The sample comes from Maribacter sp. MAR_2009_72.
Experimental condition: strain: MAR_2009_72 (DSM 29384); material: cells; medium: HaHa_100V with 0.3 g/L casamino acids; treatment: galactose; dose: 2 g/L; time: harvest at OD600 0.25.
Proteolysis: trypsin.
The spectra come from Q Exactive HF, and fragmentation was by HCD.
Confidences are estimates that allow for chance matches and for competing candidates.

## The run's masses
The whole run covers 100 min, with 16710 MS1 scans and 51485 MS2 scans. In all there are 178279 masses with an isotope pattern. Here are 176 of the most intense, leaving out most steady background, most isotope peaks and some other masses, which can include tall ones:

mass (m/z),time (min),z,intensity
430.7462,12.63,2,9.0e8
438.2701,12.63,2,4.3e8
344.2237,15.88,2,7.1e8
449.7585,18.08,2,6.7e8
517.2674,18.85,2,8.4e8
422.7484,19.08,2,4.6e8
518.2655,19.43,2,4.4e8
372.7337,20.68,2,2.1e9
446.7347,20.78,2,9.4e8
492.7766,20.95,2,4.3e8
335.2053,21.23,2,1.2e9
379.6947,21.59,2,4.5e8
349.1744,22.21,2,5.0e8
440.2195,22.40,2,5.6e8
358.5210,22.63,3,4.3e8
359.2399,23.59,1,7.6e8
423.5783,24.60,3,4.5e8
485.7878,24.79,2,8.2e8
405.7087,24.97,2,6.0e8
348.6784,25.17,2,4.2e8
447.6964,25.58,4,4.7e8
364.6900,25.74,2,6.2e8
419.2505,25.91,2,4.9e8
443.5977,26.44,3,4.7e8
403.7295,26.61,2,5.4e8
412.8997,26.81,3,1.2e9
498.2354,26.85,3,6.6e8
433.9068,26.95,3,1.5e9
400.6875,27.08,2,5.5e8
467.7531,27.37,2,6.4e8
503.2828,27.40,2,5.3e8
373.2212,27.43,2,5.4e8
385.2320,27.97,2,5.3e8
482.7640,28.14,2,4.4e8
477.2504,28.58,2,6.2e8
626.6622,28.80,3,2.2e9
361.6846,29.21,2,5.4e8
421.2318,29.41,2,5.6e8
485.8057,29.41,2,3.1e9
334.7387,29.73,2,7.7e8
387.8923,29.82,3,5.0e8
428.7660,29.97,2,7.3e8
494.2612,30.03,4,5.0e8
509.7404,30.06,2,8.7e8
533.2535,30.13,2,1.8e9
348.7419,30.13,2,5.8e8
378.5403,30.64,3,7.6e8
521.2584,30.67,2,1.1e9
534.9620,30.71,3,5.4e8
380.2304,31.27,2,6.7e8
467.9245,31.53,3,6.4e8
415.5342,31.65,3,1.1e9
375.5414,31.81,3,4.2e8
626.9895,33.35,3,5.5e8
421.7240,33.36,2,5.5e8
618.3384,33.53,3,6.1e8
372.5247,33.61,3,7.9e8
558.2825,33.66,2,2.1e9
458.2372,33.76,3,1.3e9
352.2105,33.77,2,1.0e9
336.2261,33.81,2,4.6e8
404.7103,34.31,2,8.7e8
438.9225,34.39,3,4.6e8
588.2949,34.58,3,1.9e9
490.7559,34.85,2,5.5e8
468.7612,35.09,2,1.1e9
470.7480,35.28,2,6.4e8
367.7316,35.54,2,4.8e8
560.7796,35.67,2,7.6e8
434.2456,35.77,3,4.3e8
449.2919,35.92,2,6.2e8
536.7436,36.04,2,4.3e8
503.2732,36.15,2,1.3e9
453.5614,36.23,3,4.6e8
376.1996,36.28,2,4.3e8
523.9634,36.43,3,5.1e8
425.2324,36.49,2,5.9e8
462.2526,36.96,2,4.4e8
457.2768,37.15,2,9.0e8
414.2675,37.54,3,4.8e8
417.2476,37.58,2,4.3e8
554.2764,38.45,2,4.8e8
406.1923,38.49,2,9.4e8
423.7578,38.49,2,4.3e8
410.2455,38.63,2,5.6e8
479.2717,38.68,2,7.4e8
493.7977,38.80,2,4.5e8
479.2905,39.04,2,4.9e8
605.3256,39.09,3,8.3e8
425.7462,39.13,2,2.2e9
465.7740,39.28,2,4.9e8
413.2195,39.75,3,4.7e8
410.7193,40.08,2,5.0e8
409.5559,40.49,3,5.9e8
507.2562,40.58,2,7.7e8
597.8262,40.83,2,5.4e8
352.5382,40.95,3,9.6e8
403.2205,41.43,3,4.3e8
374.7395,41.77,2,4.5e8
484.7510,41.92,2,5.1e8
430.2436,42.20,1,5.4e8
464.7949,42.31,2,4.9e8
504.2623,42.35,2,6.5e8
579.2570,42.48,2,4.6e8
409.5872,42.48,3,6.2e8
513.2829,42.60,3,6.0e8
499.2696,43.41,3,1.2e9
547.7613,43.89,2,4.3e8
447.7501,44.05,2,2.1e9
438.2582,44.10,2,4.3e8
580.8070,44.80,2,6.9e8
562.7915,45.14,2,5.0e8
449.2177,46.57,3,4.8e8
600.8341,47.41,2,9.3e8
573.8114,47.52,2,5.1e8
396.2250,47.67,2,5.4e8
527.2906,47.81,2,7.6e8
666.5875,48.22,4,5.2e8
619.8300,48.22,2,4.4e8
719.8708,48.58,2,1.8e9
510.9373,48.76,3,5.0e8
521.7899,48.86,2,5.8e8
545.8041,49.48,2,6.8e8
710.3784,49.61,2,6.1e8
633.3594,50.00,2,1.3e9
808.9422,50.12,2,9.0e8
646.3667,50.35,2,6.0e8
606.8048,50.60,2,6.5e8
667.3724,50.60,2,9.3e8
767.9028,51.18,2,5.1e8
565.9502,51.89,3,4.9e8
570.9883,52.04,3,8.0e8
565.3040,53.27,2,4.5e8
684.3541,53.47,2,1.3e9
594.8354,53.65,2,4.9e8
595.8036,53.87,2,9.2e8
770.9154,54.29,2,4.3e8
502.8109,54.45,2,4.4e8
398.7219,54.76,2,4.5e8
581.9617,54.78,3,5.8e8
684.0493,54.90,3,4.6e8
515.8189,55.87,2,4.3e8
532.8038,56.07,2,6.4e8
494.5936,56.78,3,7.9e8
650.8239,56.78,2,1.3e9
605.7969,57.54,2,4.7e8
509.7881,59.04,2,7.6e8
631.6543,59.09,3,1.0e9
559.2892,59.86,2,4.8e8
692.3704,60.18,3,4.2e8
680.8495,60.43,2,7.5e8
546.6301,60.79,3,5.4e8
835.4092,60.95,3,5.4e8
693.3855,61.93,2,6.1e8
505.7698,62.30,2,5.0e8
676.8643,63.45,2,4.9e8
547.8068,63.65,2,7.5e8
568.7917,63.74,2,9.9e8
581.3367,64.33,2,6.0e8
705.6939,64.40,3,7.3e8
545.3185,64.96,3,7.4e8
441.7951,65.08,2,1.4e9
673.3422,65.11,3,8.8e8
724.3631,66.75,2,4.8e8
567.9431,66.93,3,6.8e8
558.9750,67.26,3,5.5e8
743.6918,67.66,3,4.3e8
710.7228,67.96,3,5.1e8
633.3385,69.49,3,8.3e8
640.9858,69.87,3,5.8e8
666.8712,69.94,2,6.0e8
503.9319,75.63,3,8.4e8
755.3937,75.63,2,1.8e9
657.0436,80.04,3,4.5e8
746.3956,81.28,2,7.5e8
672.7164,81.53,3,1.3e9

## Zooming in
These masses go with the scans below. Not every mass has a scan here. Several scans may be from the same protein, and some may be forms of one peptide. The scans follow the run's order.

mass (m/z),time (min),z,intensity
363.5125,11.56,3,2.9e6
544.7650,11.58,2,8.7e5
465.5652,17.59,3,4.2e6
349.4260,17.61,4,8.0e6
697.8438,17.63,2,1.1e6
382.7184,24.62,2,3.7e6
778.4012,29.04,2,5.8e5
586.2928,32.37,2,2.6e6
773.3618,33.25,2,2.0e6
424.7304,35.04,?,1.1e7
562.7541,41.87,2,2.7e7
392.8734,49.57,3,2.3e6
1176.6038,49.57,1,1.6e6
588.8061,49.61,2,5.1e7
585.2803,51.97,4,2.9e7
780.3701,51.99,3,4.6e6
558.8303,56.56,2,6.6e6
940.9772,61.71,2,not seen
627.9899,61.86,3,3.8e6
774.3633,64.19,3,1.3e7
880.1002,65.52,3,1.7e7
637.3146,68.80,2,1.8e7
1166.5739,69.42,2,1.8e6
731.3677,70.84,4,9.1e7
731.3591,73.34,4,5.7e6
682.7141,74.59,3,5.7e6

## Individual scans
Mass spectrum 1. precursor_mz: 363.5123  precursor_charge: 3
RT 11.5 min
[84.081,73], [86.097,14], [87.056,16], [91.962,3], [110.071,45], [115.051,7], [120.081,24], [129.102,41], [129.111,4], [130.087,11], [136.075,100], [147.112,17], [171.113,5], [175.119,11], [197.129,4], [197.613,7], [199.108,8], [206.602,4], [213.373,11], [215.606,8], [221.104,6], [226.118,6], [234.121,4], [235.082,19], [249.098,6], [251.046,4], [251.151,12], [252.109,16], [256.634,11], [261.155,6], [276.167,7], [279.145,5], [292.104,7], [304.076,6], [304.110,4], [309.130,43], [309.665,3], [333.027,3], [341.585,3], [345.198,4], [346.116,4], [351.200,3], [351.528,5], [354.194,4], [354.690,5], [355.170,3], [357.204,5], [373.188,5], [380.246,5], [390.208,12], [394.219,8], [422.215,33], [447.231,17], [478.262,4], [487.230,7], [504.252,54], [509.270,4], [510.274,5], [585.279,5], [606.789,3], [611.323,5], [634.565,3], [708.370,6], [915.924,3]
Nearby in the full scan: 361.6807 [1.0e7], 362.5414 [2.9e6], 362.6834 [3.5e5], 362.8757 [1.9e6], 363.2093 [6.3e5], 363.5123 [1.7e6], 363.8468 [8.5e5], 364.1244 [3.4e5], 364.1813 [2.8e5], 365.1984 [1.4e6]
Peak annotations:
86.097  imm. L/I
87.056  a1
110.071  imm. H
115.051  GG internal
136.075  imm. Y
171.113  GI internal
175.119  y1
215.606  y4-17^2+
235.082  b2-17
252.109  b2
276.167  y2
292.104  b3-17
309.130  b3
390.208  y3
394.219  a4
422.215  b4
447.231  y4
487.230  y5-17
504.252  y5
585.279  b5
Proposed peptide: NHGIYGGNTR (99%)

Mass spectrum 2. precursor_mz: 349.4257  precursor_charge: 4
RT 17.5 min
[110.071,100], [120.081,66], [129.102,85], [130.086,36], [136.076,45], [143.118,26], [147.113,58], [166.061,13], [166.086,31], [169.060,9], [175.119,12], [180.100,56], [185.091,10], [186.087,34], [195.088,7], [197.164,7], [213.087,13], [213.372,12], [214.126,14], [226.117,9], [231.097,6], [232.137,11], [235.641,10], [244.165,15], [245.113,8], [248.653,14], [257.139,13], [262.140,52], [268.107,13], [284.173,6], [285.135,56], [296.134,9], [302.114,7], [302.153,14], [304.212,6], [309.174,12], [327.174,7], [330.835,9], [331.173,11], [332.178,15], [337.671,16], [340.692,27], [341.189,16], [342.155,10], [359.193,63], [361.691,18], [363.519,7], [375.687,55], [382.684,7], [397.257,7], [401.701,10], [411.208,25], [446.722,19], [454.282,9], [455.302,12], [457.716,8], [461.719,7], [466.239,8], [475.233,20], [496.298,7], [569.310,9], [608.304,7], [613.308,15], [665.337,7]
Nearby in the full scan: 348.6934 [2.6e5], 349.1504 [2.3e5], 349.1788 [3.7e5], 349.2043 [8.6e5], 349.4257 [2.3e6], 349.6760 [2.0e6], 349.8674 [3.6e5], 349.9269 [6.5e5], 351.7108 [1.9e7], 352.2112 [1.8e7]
Peak annotations:
110.071  imm. H
120.081  imm. F
129.102  y1-18
130.086  y1-17
147.113  y1
180.100  y3^2+
185.091  SP internal
195.088  HG internal
213.087  PD internal
245.113  y2-17
257.139  a2
262.140  y2
285.135  b2
296.134  SAH internal
342.155  b3
359.193  y3
375.687  b7^2+
382.684  y8-18^2+
411.208  b8^2+
446.722  b9^2+
461.719  y10-18^2+
475.233  b10^2+
613.308  b6
Proposed peptide: FHGISAHAAGSPDK (99%)

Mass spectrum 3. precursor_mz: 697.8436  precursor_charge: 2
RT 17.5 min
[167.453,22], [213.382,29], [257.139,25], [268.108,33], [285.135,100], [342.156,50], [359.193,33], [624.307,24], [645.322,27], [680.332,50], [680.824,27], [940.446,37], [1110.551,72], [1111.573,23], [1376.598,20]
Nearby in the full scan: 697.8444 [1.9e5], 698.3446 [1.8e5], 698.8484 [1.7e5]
The same neutral mass as scan 2, at another charge and at about the same time. Shared peaks include that scan's b2, b3 and y3.
Peak annotations:
257.139  a2
285.135  b2
342.156  b3
359.193  y3
624.307  y13^2+
645.322  y7
940.446  y10
1110.551  y12
Proposed peptide: FHGISAHAAGSPDK (90%)

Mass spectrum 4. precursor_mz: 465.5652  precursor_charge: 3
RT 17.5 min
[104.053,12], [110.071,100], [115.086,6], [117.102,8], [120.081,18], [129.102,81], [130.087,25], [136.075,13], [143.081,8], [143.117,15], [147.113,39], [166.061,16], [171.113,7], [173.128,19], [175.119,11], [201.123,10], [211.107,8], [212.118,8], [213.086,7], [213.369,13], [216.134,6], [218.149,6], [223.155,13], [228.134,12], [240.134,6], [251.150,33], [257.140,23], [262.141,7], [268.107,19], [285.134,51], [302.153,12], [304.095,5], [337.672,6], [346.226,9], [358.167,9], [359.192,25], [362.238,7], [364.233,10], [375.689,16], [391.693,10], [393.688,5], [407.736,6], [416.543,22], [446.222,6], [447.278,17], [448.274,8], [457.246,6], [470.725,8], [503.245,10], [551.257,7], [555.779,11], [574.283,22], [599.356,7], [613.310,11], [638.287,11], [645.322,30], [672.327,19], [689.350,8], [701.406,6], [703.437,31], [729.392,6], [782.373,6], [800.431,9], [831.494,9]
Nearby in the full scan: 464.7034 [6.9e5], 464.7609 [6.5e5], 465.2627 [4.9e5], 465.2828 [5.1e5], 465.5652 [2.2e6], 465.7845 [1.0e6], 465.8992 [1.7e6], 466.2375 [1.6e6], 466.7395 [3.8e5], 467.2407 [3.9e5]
Same neutral mass as scan 2, at another charge and at about the same time. Recurring here: that scan's b2, b6, b7^2+, y1, y2 and y3.
Peak annotations:
110.071  imm. H
115.086  AA-28 internal
120.081  imm. F
129.102  y1-18
130.087  y1-17
143.081  AA internal
143.117  GI-28 internal
147.113  y1
171.113  GI internal
173.128  IS-28 internal
201.123  IS internal
213.086  PD internal
257.140  a2
262.141  y2
285.134  b2
359.192  y3
375.689  b7^2+
391.693  y8^2+
416.543  y13^3+
446.222  y4
470.725  y10^2+
503.245  y5
555.779  y12^2+
574.283  y6
613.310  b6
645.322  y7
782.373  y8
Proposed peptide: FHGISAHAAGSPDK (99%)

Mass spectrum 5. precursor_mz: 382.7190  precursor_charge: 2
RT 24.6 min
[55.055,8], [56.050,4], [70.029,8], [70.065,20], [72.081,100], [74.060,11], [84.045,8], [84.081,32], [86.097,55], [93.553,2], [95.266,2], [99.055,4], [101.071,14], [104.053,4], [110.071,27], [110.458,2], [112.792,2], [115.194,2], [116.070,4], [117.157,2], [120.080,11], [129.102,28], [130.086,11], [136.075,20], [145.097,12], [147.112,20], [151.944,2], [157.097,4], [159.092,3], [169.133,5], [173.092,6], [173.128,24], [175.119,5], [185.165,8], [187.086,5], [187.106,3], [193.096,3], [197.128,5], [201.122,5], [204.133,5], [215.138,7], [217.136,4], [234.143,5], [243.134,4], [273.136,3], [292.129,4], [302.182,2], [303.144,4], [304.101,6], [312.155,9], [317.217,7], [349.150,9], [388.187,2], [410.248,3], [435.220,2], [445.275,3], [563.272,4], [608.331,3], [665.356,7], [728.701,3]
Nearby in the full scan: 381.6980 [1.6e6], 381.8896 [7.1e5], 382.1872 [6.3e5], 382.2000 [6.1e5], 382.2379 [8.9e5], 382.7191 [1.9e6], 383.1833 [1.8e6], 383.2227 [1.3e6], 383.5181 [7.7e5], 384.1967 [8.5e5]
Peak annotations:
72.081  imm. V
84.045  imm. Q-17
84.081  imm. K-17
86.097  imm. L/I
101.071  imm. Q
129.102  a2
130.086  y1-17
136.075  imm. Y
147.112  y1
157.097  b2
187.106  y2-17
204.133  y2
292.129  YQ internal
317.217  y3
349.150  GYQ internal
445.275  y4
665.356  y6
Proposed peptide: VGYQIGK (99%)

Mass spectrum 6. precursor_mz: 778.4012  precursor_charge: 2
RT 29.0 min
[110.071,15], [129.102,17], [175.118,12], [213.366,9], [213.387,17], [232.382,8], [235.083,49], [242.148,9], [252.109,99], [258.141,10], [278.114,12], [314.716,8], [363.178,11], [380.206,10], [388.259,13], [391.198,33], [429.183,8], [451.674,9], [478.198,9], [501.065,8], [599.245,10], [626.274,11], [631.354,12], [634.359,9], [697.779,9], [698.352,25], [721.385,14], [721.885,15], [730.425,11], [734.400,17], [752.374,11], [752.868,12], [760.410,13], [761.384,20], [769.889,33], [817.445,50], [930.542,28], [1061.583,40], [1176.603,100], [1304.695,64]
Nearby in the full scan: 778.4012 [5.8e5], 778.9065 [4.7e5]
Peak annotations:
110.071  imm. H
175.118  y1
235.083  b2-17
252.109  b2
363.178  b3-17
380.206  b3
626.274  b5
631.354  y5
721.385  y12^2+
721.885  y12^2+ M+1
730.425  y6
769.889  parent-17^2+
817.445  y7
930.542  y8
1061.583  y9
1176.603  y10
1304.695  y11
Proposed peptide: NHKDMLSVQTLNR (99%)

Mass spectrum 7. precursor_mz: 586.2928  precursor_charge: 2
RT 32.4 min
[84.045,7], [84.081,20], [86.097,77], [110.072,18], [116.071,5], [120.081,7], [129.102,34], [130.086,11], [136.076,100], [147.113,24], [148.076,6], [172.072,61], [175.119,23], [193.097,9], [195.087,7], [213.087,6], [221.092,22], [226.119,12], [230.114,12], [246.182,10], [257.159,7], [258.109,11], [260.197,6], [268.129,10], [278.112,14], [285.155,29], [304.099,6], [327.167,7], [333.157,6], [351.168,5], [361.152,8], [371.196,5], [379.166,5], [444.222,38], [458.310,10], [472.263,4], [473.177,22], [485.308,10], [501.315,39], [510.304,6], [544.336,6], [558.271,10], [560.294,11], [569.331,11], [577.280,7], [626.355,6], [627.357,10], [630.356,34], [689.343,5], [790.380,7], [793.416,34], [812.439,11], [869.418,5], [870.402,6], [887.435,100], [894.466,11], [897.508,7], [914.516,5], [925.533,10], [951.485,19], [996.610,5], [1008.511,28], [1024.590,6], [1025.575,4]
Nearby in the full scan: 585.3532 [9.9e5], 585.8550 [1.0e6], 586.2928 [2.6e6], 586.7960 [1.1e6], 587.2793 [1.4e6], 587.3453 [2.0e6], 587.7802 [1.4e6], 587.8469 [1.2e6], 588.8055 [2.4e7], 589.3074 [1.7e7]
Peak annotations:
84.045  imm. E-18
86.097  imm. L/I
136.076  imm. Y
175.119  y1
193.097  a2
221.092  b2
257.159  y2-17
278.112  b3
351.168  a4
361.152  b4-18
379.166  b4
501.315  y5
577.280  parent-18^2+
630.356  y6
793.416  y7
894.466  y8
951.485  y9
1008.511  y10
Proposed peptide: YGGTYEGGIVR (99%)

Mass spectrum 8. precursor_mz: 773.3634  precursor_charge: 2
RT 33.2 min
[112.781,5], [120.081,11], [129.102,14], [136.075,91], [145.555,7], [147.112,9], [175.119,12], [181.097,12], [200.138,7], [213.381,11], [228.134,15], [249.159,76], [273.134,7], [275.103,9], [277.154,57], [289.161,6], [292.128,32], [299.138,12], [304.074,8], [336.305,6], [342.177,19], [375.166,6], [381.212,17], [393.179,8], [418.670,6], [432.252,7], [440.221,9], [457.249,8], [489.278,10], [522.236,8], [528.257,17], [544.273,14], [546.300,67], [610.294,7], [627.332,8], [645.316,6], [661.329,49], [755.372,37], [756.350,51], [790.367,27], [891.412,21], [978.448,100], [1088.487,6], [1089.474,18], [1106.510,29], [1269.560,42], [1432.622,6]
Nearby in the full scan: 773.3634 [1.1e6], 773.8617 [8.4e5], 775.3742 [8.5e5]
Peak annotations:
136.075  imm. Y
175.119  y1
200.138  IN-28 internal
228.134  IN internal
249.159  a2
277.154  b2
289.161  y2
292.128  YQ internal
440.221  b3
489.278  y4
546.300  y5
661.329  y6
756.350  b6
790.367  y7
891.412  y8
978.448  y9
1088.487  y10-18
1089.474  y10-17
1106.510  y10
1269.560  y11
1432.622  y12
Proposed peptide: IYYQSTEN(+0.98)GSINR (99%)

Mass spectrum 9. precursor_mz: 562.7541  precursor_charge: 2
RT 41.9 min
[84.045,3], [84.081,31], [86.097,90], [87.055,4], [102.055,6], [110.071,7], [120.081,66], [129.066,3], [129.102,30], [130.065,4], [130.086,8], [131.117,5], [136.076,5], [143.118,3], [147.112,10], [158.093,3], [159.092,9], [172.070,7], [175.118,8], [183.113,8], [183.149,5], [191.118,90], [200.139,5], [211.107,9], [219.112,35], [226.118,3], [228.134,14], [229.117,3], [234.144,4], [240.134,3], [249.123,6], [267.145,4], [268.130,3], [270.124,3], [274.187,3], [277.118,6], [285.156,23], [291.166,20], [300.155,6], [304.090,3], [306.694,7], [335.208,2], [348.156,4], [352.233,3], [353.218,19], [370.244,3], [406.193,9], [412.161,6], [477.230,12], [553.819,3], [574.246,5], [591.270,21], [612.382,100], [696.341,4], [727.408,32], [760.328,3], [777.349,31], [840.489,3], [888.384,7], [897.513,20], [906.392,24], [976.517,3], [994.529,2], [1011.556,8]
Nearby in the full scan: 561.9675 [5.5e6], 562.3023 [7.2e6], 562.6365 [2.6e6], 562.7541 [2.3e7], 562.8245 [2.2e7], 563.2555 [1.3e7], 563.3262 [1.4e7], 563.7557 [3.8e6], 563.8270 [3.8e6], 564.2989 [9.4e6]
Peak annotations:
84.045  imm. E-18
84.081  imm. K-17
87.055  imm. N
102.055  imm. E
120.081  imm. F
129.102  y1-18
130.086  y1-17
147.112  y1
159.092  imm. W
191.118  a2
219.112  b2
234.144  y2
249.123  FE-28 internal
277.118  FE internal
291.166  y3
348.156  b3
406.193  y4
477.230  y5
574.246  y6-17
591.270  y6
760.328  y7-17
777.349  y7
888.384  y8-18
906.392  y8
Proposed peptide: AFEWNADGSK (99%)
Probably co-isolated: INGIDPQIVR, charge 2, m/z 562.82; its peaks: y1 175.118, b2 228.134, y2 274.187, b3 285.156, y5 612.382, y6 727.408, y7 840.489, y8 897.513, y9 1011.556

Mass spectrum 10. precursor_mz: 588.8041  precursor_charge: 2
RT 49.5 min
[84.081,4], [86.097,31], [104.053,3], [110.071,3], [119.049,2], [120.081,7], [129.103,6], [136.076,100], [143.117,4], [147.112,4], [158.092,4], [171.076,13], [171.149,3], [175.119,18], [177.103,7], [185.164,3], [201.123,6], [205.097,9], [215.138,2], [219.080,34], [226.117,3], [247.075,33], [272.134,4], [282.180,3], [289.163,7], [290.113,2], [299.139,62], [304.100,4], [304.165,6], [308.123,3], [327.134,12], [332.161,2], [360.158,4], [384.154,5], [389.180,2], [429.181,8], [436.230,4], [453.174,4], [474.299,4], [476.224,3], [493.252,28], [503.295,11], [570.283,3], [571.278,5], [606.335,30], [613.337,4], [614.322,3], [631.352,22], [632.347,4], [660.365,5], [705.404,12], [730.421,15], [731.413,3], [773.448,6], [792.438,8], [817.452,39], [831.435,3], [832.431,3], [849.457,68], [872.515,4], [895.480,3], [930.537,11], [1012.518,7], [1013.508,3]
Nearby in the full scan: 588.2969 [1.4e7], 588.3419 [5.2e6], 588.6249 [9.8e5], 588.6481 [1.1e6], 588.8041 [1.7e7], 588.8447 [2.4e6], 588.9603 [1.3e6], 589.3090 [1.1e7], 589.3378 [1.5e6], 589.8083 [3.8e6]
Compared with scan 6, this peptide measures about 379.19 Da lighter. The peaks in common include scan 6's y1, y5, y6, y7 and y8. Moved by the same mass: that scan's b5 to 247.075 (b2 here).
Peak annotations:
86.097  imm. L/I
104.053  imm. M
158.092  y1-17
175.119  y1
219.080  a2
247.075  b2
272.134  y2-17
289.163  y2
332.161  a3
360.158  b3
429.181  b4-18
503.295  y4
613.337  y5-18
614.322  y5-17
631.352  y5
730.421  y6
817.452  y7
930.537  y8
Proposed peptide: DMLSVQTLNR (99%)

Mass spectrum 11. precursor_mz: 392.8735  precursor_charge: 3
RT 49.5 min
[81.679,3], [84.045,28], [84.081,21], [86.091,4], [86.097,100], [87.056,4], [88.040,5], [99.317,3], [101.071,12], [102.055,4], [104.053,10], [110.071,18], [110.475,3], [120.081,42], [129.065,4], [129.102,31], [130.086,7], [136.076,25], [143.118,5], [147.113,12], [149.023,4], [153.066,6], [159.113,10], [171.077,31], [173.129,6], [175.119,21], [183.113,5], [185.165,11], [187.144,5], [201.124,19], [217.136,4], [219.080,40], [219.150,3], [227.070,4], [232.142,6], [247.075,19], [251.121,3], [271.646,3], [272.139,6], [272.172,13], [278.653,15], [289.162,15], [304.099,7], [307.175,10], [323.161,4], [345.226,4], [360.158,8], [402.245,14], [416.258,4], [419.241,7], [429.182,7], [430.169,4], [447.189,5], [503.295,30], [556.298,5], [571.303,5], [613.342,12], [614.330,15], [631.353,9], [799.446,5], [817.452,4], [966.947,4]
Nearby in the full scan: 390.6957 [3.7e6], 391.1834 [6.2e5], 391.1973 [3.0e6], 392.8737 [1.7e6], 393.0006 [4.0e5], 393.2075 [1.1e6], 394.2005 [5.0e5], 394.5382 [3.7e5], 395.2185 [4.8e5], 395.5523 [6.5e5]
Same neutral mass as scan 10, in a different charge state and at about the same time. The peaks in common include that scan's b2, b3, y1, y2, y4, y5 and y7.
Peak annotations:
84.045  imm. Q-17
86.097  imm. L/I
87.056  imm. N
88.040  a1
101.071  imm. Q
104.053  imm. M
173.129  LS-28 internal
175.119  y1
183.113  LS-18 internal
201.124  LS internal
219.080  a2
247.075  b2
272.139  y2-17
289.162  y2
307.175  y5-18^2+
360.158  b3
402.245  y3
429.182  b4-18
447.189  b4
503.295  y4
613.342  y5-18
614.330  y5-17
631.353  y5
799.446  y7-18
817.452  y7
Proposed peptide: DMLSVQTLNR (99%)

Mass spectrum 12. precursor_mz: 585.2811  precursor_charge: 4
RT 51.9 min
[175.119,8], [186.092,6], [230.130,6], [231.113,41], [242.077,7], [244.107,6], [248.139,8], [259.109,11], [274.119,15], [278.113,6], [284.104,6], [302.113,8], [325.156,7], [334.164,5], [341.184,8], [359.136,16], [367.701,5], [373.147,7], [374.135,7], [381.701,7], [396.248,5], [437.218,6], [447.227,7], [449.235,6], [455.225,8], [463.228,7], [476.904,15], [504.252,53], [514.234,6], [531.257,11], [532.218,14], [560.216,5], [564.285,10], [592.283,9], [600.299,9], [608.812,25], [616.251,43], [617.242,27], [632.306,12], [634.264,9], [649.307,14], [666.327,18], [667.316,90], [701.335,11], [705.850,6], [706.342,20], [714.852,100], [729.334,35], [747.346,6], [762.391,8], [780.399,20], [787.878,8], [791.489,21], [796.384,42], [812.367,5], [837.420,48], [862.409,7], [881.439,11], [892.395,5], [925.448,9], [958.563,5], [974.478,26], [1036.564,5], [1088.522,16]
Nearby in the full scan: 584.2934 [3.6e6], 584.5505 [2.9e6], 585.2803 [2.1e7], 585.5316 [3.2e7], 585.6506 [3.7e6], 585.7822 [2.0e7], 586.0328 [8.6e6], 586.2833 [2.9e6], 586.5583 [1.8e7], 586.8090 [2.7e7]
Against scan 1, this peptide measures about 1249.58 Da heavier. Shared peaks include scan 1's y1, y4 and y5.
Peak annotations:
175.119  y1
244.107  WG internal
248.139  a2
259.109  b2-17
274.119  DW-28 internal
278.113  YGG internal
302.113  DW internal
325.156  y6-18^2+
334.164  y6^2+
341.184  PDK internal
359.136  DWG internal
373.147  b3-18
374.135  b3-17
381.701  y7-18^2+
447.227  y4
455.225  PDKN internal
476.904  y13^3+
504.252  y5
531.257  y14^3+
560.216  b4-17
592.283  PDKNH internal
600.299  y11-17^2+
608.812  y11^2+
616.251  b5-18
634.264  b5
649.307  y6-18
666.327  y12^2+
667.316  y6
705.850  y13-18^2+
706.342  y13-17^2+
714.852  y13^2+
729.334  b6-18
747.346  b6
762.391  y7-18
780.399  y7
787.878  y14-17^2+
796.384  y14^2+
837.420  y8
881.439  y16^2+
892.395  b7-18
974.478  y9
1088.522  y10
Proposed peptide: QFDWGIYPDKNHGIYGGNTR (99%)

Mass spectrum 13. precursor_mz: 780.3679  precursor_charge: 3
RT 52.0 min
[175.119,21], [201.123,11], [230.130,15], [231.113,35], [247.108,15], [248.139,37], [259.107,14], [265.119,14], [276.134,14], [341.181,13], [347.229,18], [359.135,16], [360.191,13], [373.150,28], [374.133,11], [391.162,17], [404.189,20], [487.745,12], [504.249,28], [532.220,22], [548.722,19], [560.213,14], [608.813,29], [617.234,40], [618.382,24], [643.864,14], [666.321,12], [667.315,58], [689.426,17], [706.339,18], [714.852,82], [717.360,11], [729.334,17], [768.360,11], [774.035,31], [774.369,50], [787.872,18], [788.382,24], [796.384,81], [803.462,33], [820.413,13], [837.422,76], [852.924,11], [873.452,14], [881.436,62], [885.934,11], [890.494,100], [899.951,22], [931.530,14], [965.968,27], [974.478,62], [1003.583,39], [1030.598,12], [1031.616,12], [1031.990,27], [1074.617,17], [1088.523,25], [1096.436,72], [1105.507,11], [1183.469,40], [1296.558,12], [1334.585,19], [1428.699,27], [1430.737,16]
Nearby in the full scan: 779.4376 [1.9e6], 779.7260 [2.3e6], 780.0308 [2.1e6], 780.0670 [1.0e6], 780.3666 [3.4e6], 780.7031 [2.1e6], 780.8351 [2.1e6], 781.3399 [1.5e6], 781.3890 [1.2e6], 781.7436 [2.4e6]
Peak annotations:
175.119  y1
248.139  a2
259.107  b2-17
276.134  b2
341.181  PDK internal
359.135  DWG internal
373.150  b3-18
374.133  b3-17
391.162  b3
487.745  y9^2+
504.249  y5
560.213  b4-17
608.813  y11^2+
617.234  b5-17
666.321  y12^2+
667.315  y6
706.339  y13-17^2+
714.852  y13^2+
729.334  b6-18
774.035  parent-18^3+
774.369  parent-17^3+
787.872  y14-17^2+
796.384  y14^2+
837.422  y8
852.924  y15^2+
881.436  y16^2+
965.968  y17-17^2+
974.478  y9
1088.523  y10
1428.699  y13
Proposed peptide: QFDWGIYPDKNHGIYGGNTR at M+1 (99%)

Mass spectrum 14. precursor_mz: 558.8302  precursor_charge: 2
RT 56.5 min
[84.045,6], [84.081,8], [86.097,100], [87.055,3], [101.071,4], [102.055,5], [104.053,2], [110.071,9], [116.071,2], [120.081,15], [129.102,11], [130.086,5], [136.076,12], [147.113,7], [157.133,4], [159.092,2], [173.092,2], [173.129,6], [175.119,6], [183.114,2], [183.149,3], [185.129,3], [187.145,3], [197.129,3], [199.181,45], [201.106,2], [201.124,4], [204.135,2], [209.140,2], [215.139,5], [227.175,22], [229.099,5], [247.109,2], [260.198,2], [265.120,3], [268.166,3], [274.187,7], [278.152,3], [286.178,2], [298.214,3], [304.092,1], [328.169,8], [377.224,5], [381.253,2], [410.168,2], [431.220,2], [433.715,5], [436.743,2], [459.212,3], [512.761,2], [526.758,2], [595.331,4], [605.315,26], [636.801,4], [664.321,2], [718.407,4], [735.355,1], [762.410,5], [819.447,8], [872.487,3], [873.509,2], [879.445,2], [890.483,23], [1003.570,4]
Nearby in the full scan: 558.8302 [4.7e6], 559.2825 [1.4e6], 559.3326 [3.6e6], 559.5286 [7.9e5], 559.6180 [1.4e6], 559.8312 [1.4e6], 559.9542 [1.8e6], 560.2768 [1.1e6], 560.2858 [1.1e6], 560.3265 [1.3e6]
Peak annotations:
84.081  imm. K-17
86.097  imm. L/I
104.053  imm. M
129.102  y1-18
130.086  y1-17
147.113  y1
157.133  LA-28 internal
173.092  AT internal
185.129  LA internal
187.145  TL-28 internal
197.129  TL-18 internal
199.181  a2
201.106  PM-28 internal
215.139  TL internal
227.175  b2
229.099  PM internal
268.166  LAT-18 internal
278.152  y2
286.178  LAT internal
298.214  b3
328.169  PMV internal
377.224  y3
381.253  b4-18
436.743  y8-18^2+
459.212  PMVM internal
605.315  y5
819.447  y7
890.483  y8
1003.570  y9
Proposed peptide: ILATLPMVMK (99%)

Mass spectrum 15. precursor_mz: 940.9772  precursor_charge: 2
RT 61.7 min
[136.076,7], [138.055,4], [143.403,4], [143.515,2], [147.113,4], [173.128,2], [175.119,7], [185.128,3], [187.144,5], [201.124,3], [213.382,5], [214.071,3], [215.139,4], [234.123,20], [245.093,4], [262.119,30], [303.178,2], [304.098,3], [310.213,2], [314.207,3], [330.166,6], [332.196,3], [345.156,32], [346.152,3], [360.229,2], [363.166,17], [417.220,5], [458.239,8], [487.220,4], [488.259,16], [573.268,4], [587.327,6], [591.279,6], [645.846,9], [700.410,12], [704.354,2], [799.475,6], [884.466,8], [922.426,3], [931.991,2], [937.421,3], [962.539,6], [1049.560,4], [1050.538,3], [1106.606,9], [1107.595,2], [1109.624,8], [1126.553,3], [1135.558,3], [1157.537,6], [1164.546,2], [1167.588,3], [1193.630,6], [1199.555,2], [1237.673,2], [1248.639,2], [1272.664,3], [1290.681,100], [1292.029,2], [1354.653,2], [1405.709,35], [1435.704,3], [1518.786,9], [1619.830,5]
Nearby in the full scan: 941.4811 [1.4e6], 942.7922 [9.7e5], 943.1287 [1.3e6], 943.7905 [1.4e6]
Peak annotations:
136.076  imm. Y
175.119  y1
187.144  TI-28 internal
215.139  TI internal
234.123  a2
245.093  b2-17
262.119  b2
303.178  y2
330.166  TID internal
345.156  b3-18
363.166  b3
417.220  y3
458.239  b4-18
488.259  y4
573.268  b5-18
587.327  y5
591.279  b5
645.846  y12^2+
700.410  y6
799.475  y7
962.539  y8
1106.606  y10
1193.630  y11
1272.664  y12-18
1290.681  y12
1405.709  y13
1518.786  y14
1619.830  y15
Proposed peptide: NFTIDPSGSYVLVANQR (99%)

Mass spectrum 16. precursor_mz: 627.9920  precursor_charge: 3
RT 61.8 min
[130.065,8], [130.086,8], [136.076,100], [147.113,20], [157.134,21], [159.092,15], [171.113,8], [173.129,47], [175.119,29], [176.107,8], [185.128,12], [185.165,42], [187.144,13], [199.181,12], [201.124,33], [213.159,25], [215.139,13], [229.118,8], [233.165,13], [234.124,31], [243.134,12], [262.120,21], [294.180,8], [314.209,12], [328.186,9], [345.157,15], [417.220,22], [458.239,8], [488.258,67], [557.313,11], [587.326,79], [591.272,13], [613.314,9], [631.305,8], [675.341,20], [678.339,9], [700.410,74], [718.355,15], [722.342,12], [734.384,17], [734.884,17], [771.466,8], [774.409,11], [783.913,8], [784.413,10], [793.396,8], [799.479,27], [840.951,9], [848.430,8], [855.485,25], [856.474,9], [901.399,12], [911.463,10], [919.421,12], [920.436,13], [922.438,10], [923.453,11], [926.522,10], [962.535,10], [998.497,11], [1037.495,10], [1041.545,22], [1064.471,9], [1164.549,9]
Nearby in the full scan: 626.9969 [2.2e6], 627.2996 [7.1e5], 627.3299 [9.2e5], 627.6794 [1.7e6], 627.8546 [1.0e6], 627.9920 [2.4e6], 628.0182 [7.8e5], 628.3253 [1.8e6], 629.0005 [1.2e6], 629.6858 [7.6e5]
Peak annotations:
136.076  imm. Y
171.113  VA internal
175.119  y1
185.165  VL-28 internal
187.144  TI-28 internal
201.124  ID-28 internal
213.159  VL internal
215.139  TI internal
229.118  ID internal
234.124  a2
262.120  b2
345.157  b3-18
417.220  y3
458.239  b4-18
488.258  y4
587.326  y5
591.272  b5
700.410  y6
799.479  y7
901.399  b9-18
919.421  b9
962.535  y8
1064.471  b10-18
Proposed peptide: NFTIDPSGSYVLVANQR at M+1 (99%)

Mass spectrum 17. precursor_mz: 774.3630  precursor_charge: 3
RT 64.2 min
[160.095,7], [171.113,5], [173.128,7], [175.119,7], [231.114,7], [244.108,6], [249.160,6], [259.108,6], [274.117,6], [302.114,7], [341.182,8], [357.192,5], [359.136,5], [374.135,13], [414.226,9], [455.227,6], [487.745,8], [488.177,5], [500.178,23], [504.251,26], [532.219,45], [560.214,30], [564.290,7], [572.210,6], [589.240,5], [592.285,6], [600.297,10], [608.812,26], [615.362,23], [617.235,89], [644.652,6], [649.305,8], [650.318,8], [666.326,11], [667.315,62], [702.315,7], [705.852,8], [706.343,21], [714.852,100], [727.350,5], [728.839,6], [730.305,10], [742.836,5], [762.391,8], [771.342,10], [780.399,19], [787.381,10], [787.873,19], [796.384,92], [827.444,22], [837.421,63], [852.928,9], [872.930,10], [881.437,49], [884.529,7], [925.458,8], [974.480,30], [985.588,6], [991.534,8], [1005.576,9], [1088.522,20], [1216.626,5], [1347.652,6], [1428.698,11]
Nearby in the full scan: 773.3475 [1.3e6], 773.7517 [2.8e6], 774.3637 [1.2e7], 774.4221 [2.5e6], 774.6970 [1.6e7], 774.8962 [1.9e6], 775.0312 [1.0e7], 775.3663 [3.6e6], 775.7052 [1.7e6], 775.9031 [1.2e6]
Against scan 12, the neutral mass is about 17.03 Da lighter. The peaks in common include that scan's y8, y9, y10, y11^2+, y12^2+, y13^2+, y14^2+ and y16^2+. Moved by the same mass: scan 12's b5 to 617.235.
Peak annotations:
171.113  GI internal
175.119  y1
231.114  a2
244.108  WG internal
259.108  b2
274.117  DW-28 internal
302.114  DW internal
341.182  PDK internal
357.192  WGI internal
359.136  DWG internal
374.135  b3
455.227  PDKN internal
487.745  y9^2+
504.251  y5
532.219  a4
560.214  b4
589.240  a5
592.285  PDKNH internal
600.297  y11-17^2+
608.812  y11^2+
617.235  b5
649.305  y6-18
666.326  y12^2+
667.315  y6
705.852  y13-18^2+
706.343  y13-17^2+
714.852  y13^2+
742.836  b12^2+
762.391  y7-18
771.342  b13^2+
780.399  y7
787.381  y14-18^2+
787.873  y14-17^2+
796.384  y14^2+
837.421  y8
852.928  y15^2+
872.930  y16-17^2+
881.437  y16^2+
974.480  y9
1088.522  y10
1216.626  y11
1428.698  y13
Proposed peptide: (-17.03)-QFDWGIYPDKNHGIYGGNTR (99%)

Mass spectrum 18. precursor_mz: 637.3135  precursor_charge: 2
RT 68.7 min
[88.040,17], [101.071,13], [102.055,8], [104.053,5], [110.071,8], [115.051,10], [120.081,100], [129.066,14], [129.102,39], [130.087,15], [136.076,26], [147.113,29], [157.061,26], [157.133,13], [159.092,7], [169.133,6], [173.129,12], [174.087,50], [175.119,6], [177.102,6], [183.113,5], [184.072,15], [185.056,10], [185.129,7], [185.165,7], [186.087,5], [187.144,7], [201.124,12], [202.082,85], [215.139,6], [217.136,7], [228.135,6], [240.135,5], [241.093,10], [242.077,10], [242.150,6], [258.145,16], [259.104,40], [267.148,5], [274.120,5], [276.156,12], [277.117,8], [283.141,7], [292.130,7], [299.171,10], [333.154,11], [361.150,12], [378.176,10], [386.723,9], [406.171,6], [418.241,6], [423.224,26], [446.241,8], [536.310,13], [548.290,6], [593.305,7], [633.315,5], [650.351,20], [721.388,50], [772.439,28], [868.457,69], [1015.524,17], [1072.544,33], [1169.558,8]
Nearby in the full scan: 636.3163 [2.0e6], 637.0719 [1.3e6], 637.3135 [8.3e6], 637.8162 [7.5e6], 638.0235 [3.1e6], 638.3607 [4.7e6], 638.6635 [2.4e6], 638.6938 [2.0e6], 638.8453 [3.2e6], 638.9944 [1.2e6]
Peak annotations:
102.055  imm. E
120.081  imm. F
129.102  y1-18
130.087  y1-17
147.113  y1
174.087  a2
184.072  b2-18
185.056  b2-17
186.087  AN internal
202.082  b2
228.135  NL internal
241.093  b3-18
242.077  b3-17
258.145  y2-18
259.104  b3
274.120  SGF-18 internal
276.156  y2
277.117  FE internal
292.130  SGF internal
299.171  ANL internal
333.154  FAN internal
378.176  a4
406.171  b4
423.224  y3
446.241  FANL internal
536.310  y4
650.351  y5
721.388  y6
868.457  y7
1015.524  y8
1072.544  y9
Proposed peptide: NSGFFANLFEK (99%)

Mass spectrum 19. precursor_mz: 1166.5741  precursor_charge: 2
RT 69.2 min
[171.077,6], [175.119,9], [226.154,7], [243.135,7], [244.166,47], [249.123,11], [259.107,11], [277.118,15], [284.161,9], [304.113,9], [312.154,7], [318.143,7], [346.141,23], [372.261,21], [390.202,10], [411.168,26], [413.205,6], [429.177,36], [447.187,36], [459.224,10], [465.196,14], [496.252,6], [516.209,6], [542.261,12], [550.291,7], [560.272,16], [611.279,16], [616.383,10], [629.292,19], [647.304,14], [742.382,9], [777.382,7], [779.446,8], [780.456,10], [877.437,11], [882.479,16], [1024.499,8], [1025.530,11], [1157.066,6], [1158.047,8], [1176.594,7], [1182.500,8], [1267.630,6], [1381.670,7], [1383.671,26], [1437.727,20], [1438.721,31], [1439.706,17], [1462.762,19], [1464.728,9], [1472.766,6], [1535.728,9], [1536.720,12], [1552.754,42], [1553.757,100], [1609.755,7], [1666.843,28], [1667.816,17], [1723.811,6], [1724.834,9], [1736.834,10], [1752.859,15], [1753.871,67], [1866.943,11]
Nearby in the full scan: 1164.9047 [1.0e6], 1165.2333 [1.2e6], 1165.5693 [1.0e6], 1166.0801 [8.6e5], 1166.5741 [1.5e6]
Peak annotations:
226.154  y2-18
244.166  y2
249.123  a2
259.107  b2-18
277.118  b2
346.141  b3-18
372.261  y3
447.187  b4-18
465.196  b4
560.272  b5-18
616.383  y5
647.304  b6-18
777.382  y13^2+
779.446  y6
877.437  y15^2+
1157.066  parent-18^2+
1439.706  y12
1535.728  y13-18
1536.720  y13-17
1553.757  y13
1666.843  y14
1736.834  y15-17
1753.871  y15
1866.943  y16
Proposed peptide: EFSTISINGNDLNM(+15.99)YMIKPK at M+1 (99%)

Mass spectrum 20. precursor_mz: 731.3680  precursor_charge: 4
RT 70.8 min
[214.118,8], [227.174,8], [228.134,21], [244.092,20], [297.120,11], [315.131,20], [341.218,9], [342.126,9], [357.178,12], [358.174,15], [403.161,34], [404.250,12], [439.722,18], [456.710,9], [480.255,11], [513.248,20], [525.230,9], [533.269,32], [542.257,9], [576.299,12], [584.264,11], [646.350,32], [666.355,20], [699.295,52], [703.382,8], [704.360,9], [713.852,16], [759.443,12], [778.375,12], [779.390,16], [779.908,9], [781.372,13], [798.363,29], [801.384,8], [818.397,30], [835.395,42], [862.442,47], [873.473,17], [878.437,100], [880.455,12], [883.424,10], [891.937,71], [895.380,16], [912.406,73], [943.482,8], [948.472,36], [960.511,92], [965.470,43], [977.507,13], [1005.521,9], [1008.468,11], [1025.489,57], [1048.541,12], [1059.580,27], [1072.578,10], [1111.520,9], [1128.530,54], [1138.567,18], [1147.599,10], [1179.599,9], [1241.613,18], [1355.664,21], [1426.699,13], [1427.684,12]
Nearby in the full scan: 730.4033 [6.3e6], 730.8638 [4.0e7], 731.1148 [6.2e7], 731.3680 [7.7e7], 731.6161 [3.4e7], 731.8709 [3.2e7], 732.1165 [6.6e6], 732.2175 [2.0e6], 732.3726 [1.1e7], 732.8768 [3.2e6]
Peak annotations:
214.118  VN internal
227.174  LI internal
228.134  NL internal
244.092  NE internal
297.120  NEA-18 internal
315.131  NEA internal
341.218  NLI internal
357.178  LNE internal
358.174  b3
404.250  y3
456.710  b8^2+
513.248  b9^2+
576.299  y5
584.264  b5
699.295  b6
704.360  y6
713.852  y12^2+
778.375  y13^2+
798.363  b7
818.397  y7
835.395  y14^2+
883.424  y15-17^2+
891.937  y15^2+
895.380  b8-17
912.406  b8
948.472  y16^2+
965.470  y8
1008.468  b9-17
1025.489  b9
1128.530  y9
1138.567  b10
1241.613  y10
1355.664  y11
1426.699  y12
Proposed peptide: KNDPEDVNLILNEANLYFNQGDKEK at M+2 (99%)

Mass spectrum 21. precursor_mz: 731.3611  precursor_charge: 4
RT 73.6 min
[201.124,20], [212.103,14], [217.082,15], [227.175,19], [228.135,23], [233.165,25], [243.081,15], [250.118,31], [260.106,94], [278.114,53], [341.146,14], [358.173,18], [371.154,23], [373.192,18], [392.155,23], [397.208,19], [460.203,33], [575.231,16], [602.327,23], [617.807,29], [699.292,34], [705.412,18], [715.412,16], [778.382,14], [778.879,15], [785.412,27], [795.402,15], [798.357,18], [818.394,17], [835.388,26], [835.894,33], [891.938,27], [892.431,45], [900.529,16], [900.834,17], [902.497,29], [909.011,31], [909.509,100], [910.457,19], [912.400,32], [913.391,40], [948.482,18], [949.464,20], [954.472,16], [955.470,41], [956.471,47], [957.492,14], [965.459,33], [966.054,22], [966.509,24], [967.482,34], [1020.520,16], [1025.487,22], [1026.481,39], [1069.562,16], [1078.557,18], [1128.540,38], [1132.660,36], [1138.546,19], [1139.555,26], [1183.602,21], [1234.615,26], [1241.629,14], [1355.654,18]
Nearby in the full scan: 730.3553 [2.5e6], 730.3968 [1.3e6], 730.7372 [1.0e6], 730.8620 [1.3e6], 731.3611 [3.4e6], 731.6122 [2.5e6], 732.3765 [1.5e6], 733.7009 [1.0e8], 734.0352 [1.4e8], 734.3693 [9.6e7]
Peak annotations:
341.146  b3-17
358.173  b3
617.807  b11-18^2+
699.292  b6
778.382  y13^2+
778.879  y13^2+ M+1
798.357  b7
818.394  y7
835.388  y14^2+
835.894  y14^2+ M+1
891.938  y15^2+
913.391  b8
948.482  y16^2+
965.459  y8
1026.481  b9
1128.540  y9
1139.555  b10
1234.615  b11-18
1241.629  y10
1355.654  y11
Proposed peptide: KNDPEDVN(+0.98)LILNEANLYFNQGDKEK at M+1 (90%)

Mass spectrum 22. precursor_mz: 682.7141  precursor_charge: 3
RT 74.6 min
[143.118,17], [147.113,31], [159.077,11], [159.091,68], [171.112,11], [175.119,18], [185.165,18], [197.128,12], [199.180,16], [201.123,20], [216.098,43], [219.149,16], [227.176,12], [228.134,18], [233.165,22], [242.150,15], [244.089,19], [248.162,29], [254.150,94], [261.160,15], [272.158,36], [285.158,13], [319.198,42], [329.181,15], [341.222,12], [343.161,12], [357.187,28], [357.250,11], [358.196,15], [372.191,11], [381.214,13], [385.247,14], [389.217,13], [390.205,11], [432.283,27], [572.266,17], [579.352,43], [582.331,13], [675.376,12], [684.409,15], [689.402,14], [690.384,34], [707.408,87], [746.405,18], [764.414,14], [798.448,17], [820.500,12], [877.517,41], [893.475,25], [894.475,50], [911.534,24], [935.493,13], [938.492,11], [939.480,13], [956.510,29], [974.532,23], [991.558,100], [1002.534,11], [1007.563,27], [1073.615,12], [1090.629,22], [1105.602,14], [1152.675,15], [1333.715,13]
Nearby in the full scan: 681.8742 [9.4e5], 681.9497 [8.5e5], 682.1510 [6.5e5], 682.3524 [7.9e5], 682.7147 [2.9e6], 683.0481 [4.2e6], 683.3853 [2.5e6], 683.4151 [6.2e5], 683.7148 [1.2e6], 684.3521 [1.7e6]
Peak annotations: no assignments
Proposed peptide: unidentified

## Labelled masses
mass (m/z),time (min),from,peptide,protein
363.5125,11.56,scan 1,NHGIYGGNTR,Dipeptidyl-peptidase-4 (A0A1H4JZ48)
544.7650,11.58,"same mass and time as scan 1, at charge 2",NHGIYGGNTR,Dipeptidyl-peptidase-4 (A0A1H4JZ48)
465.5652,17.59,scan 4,FHGISAHAAGSPDK,-
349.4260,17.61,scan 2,FHGISAHAAGSPDK,-
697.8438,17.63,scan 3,FHGISAHAAGSPDK,-
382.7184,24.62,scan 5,VGYQIGK,beta-N-acetylhexosaminidase (A0ABY0UIM5)
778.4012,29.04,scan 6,NHKDMLSVQTLNR,Dipeptidyl-peptidase-4 (A0A1H4JZ48)
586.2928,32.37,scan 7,YGGTYEGGIVR,-
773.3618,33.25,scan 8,IYYQSTEN(+0.98)GSINR,Dipeptidyl-peptidase-4 (A0A1H4JZ48)
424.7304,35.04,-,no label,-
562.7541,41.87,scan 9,AFEWNADGSK,Dipeptidyl-peptidase-4 (A0A1H4JZ48)
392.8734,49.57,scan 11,DMLSVQTLNR,Dipeptidyl-peptidase-4 (A0A1H4JZ48)
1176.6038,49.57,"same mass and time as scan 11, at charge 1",DMLSVQTLNR,Dipeptidyl-peptidase-4 (A0A1H4JZ48)
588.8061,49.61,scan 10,DMLSVQTLNR,Dipeptidyl-peptidase-4 (A0A1H4JZ48)
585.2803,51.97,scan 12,QFDWGIYPDKNHGIYGGNTR,Dipeptidyl-peptidase-4 (A0A1H4JZ48)
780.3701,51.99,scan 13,QFDWGIYPDKNHGIYGGNTR at M+1,Dipeptidyl-peptidase-4 (A0A1H4JZ48)
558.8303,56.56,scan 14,ILATLPMVMK,beta-N-acetylhexosaminidase (A0ABY0UIM5)
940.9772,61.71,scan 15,NFTIDPSGSYVLVANQR,-
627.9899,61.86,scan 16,NFTIDPSGSYVLVANQR at M+1,-
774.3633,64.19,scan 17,(-17.03)-QFDWGIYPDKNHGIYGGNTR,Dipeptidyl-peptidase-4 (A0A1H4JZ48)
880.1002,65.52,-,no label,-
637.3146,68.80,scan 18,NSGFFANLFEK,-
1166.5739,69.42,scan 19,EFSTISINGNDLNM(+15.99)YMIKPK at M+1,Dipeptidyl-peptidase-4 (A0A1H4JZ48)
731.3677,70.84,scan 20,KNDPEDVNLILNEANLYFNQGDKEK at M+2,-
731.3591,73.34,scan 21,KNDPEDVN(+0.98)LILNEANLYFNQGDKEK at M+1,-
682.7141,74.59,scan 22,no label,-

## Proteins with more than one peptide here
- Scans 1, 6, 8, 9, 10, 11, 12, 13, 17 and 19: 7 peptides of Dipeptidyl-peptidase-4 (SAMN05192540_0657, A0A1H4JZ48, Maribacter dokdonensis). These scans cover residues 200-209, 281-293, 381-393, 472-491 and 687-706 of its 721 residues.
- Scans 5 and 14: 2 peptides of beta-N-acetylhexosaminidase (SAMN05192545_1969, A0ABY0UIM5, Maribacter dokdonensis). These scans cover residues 143-149 and 646-655 of its 969 residues.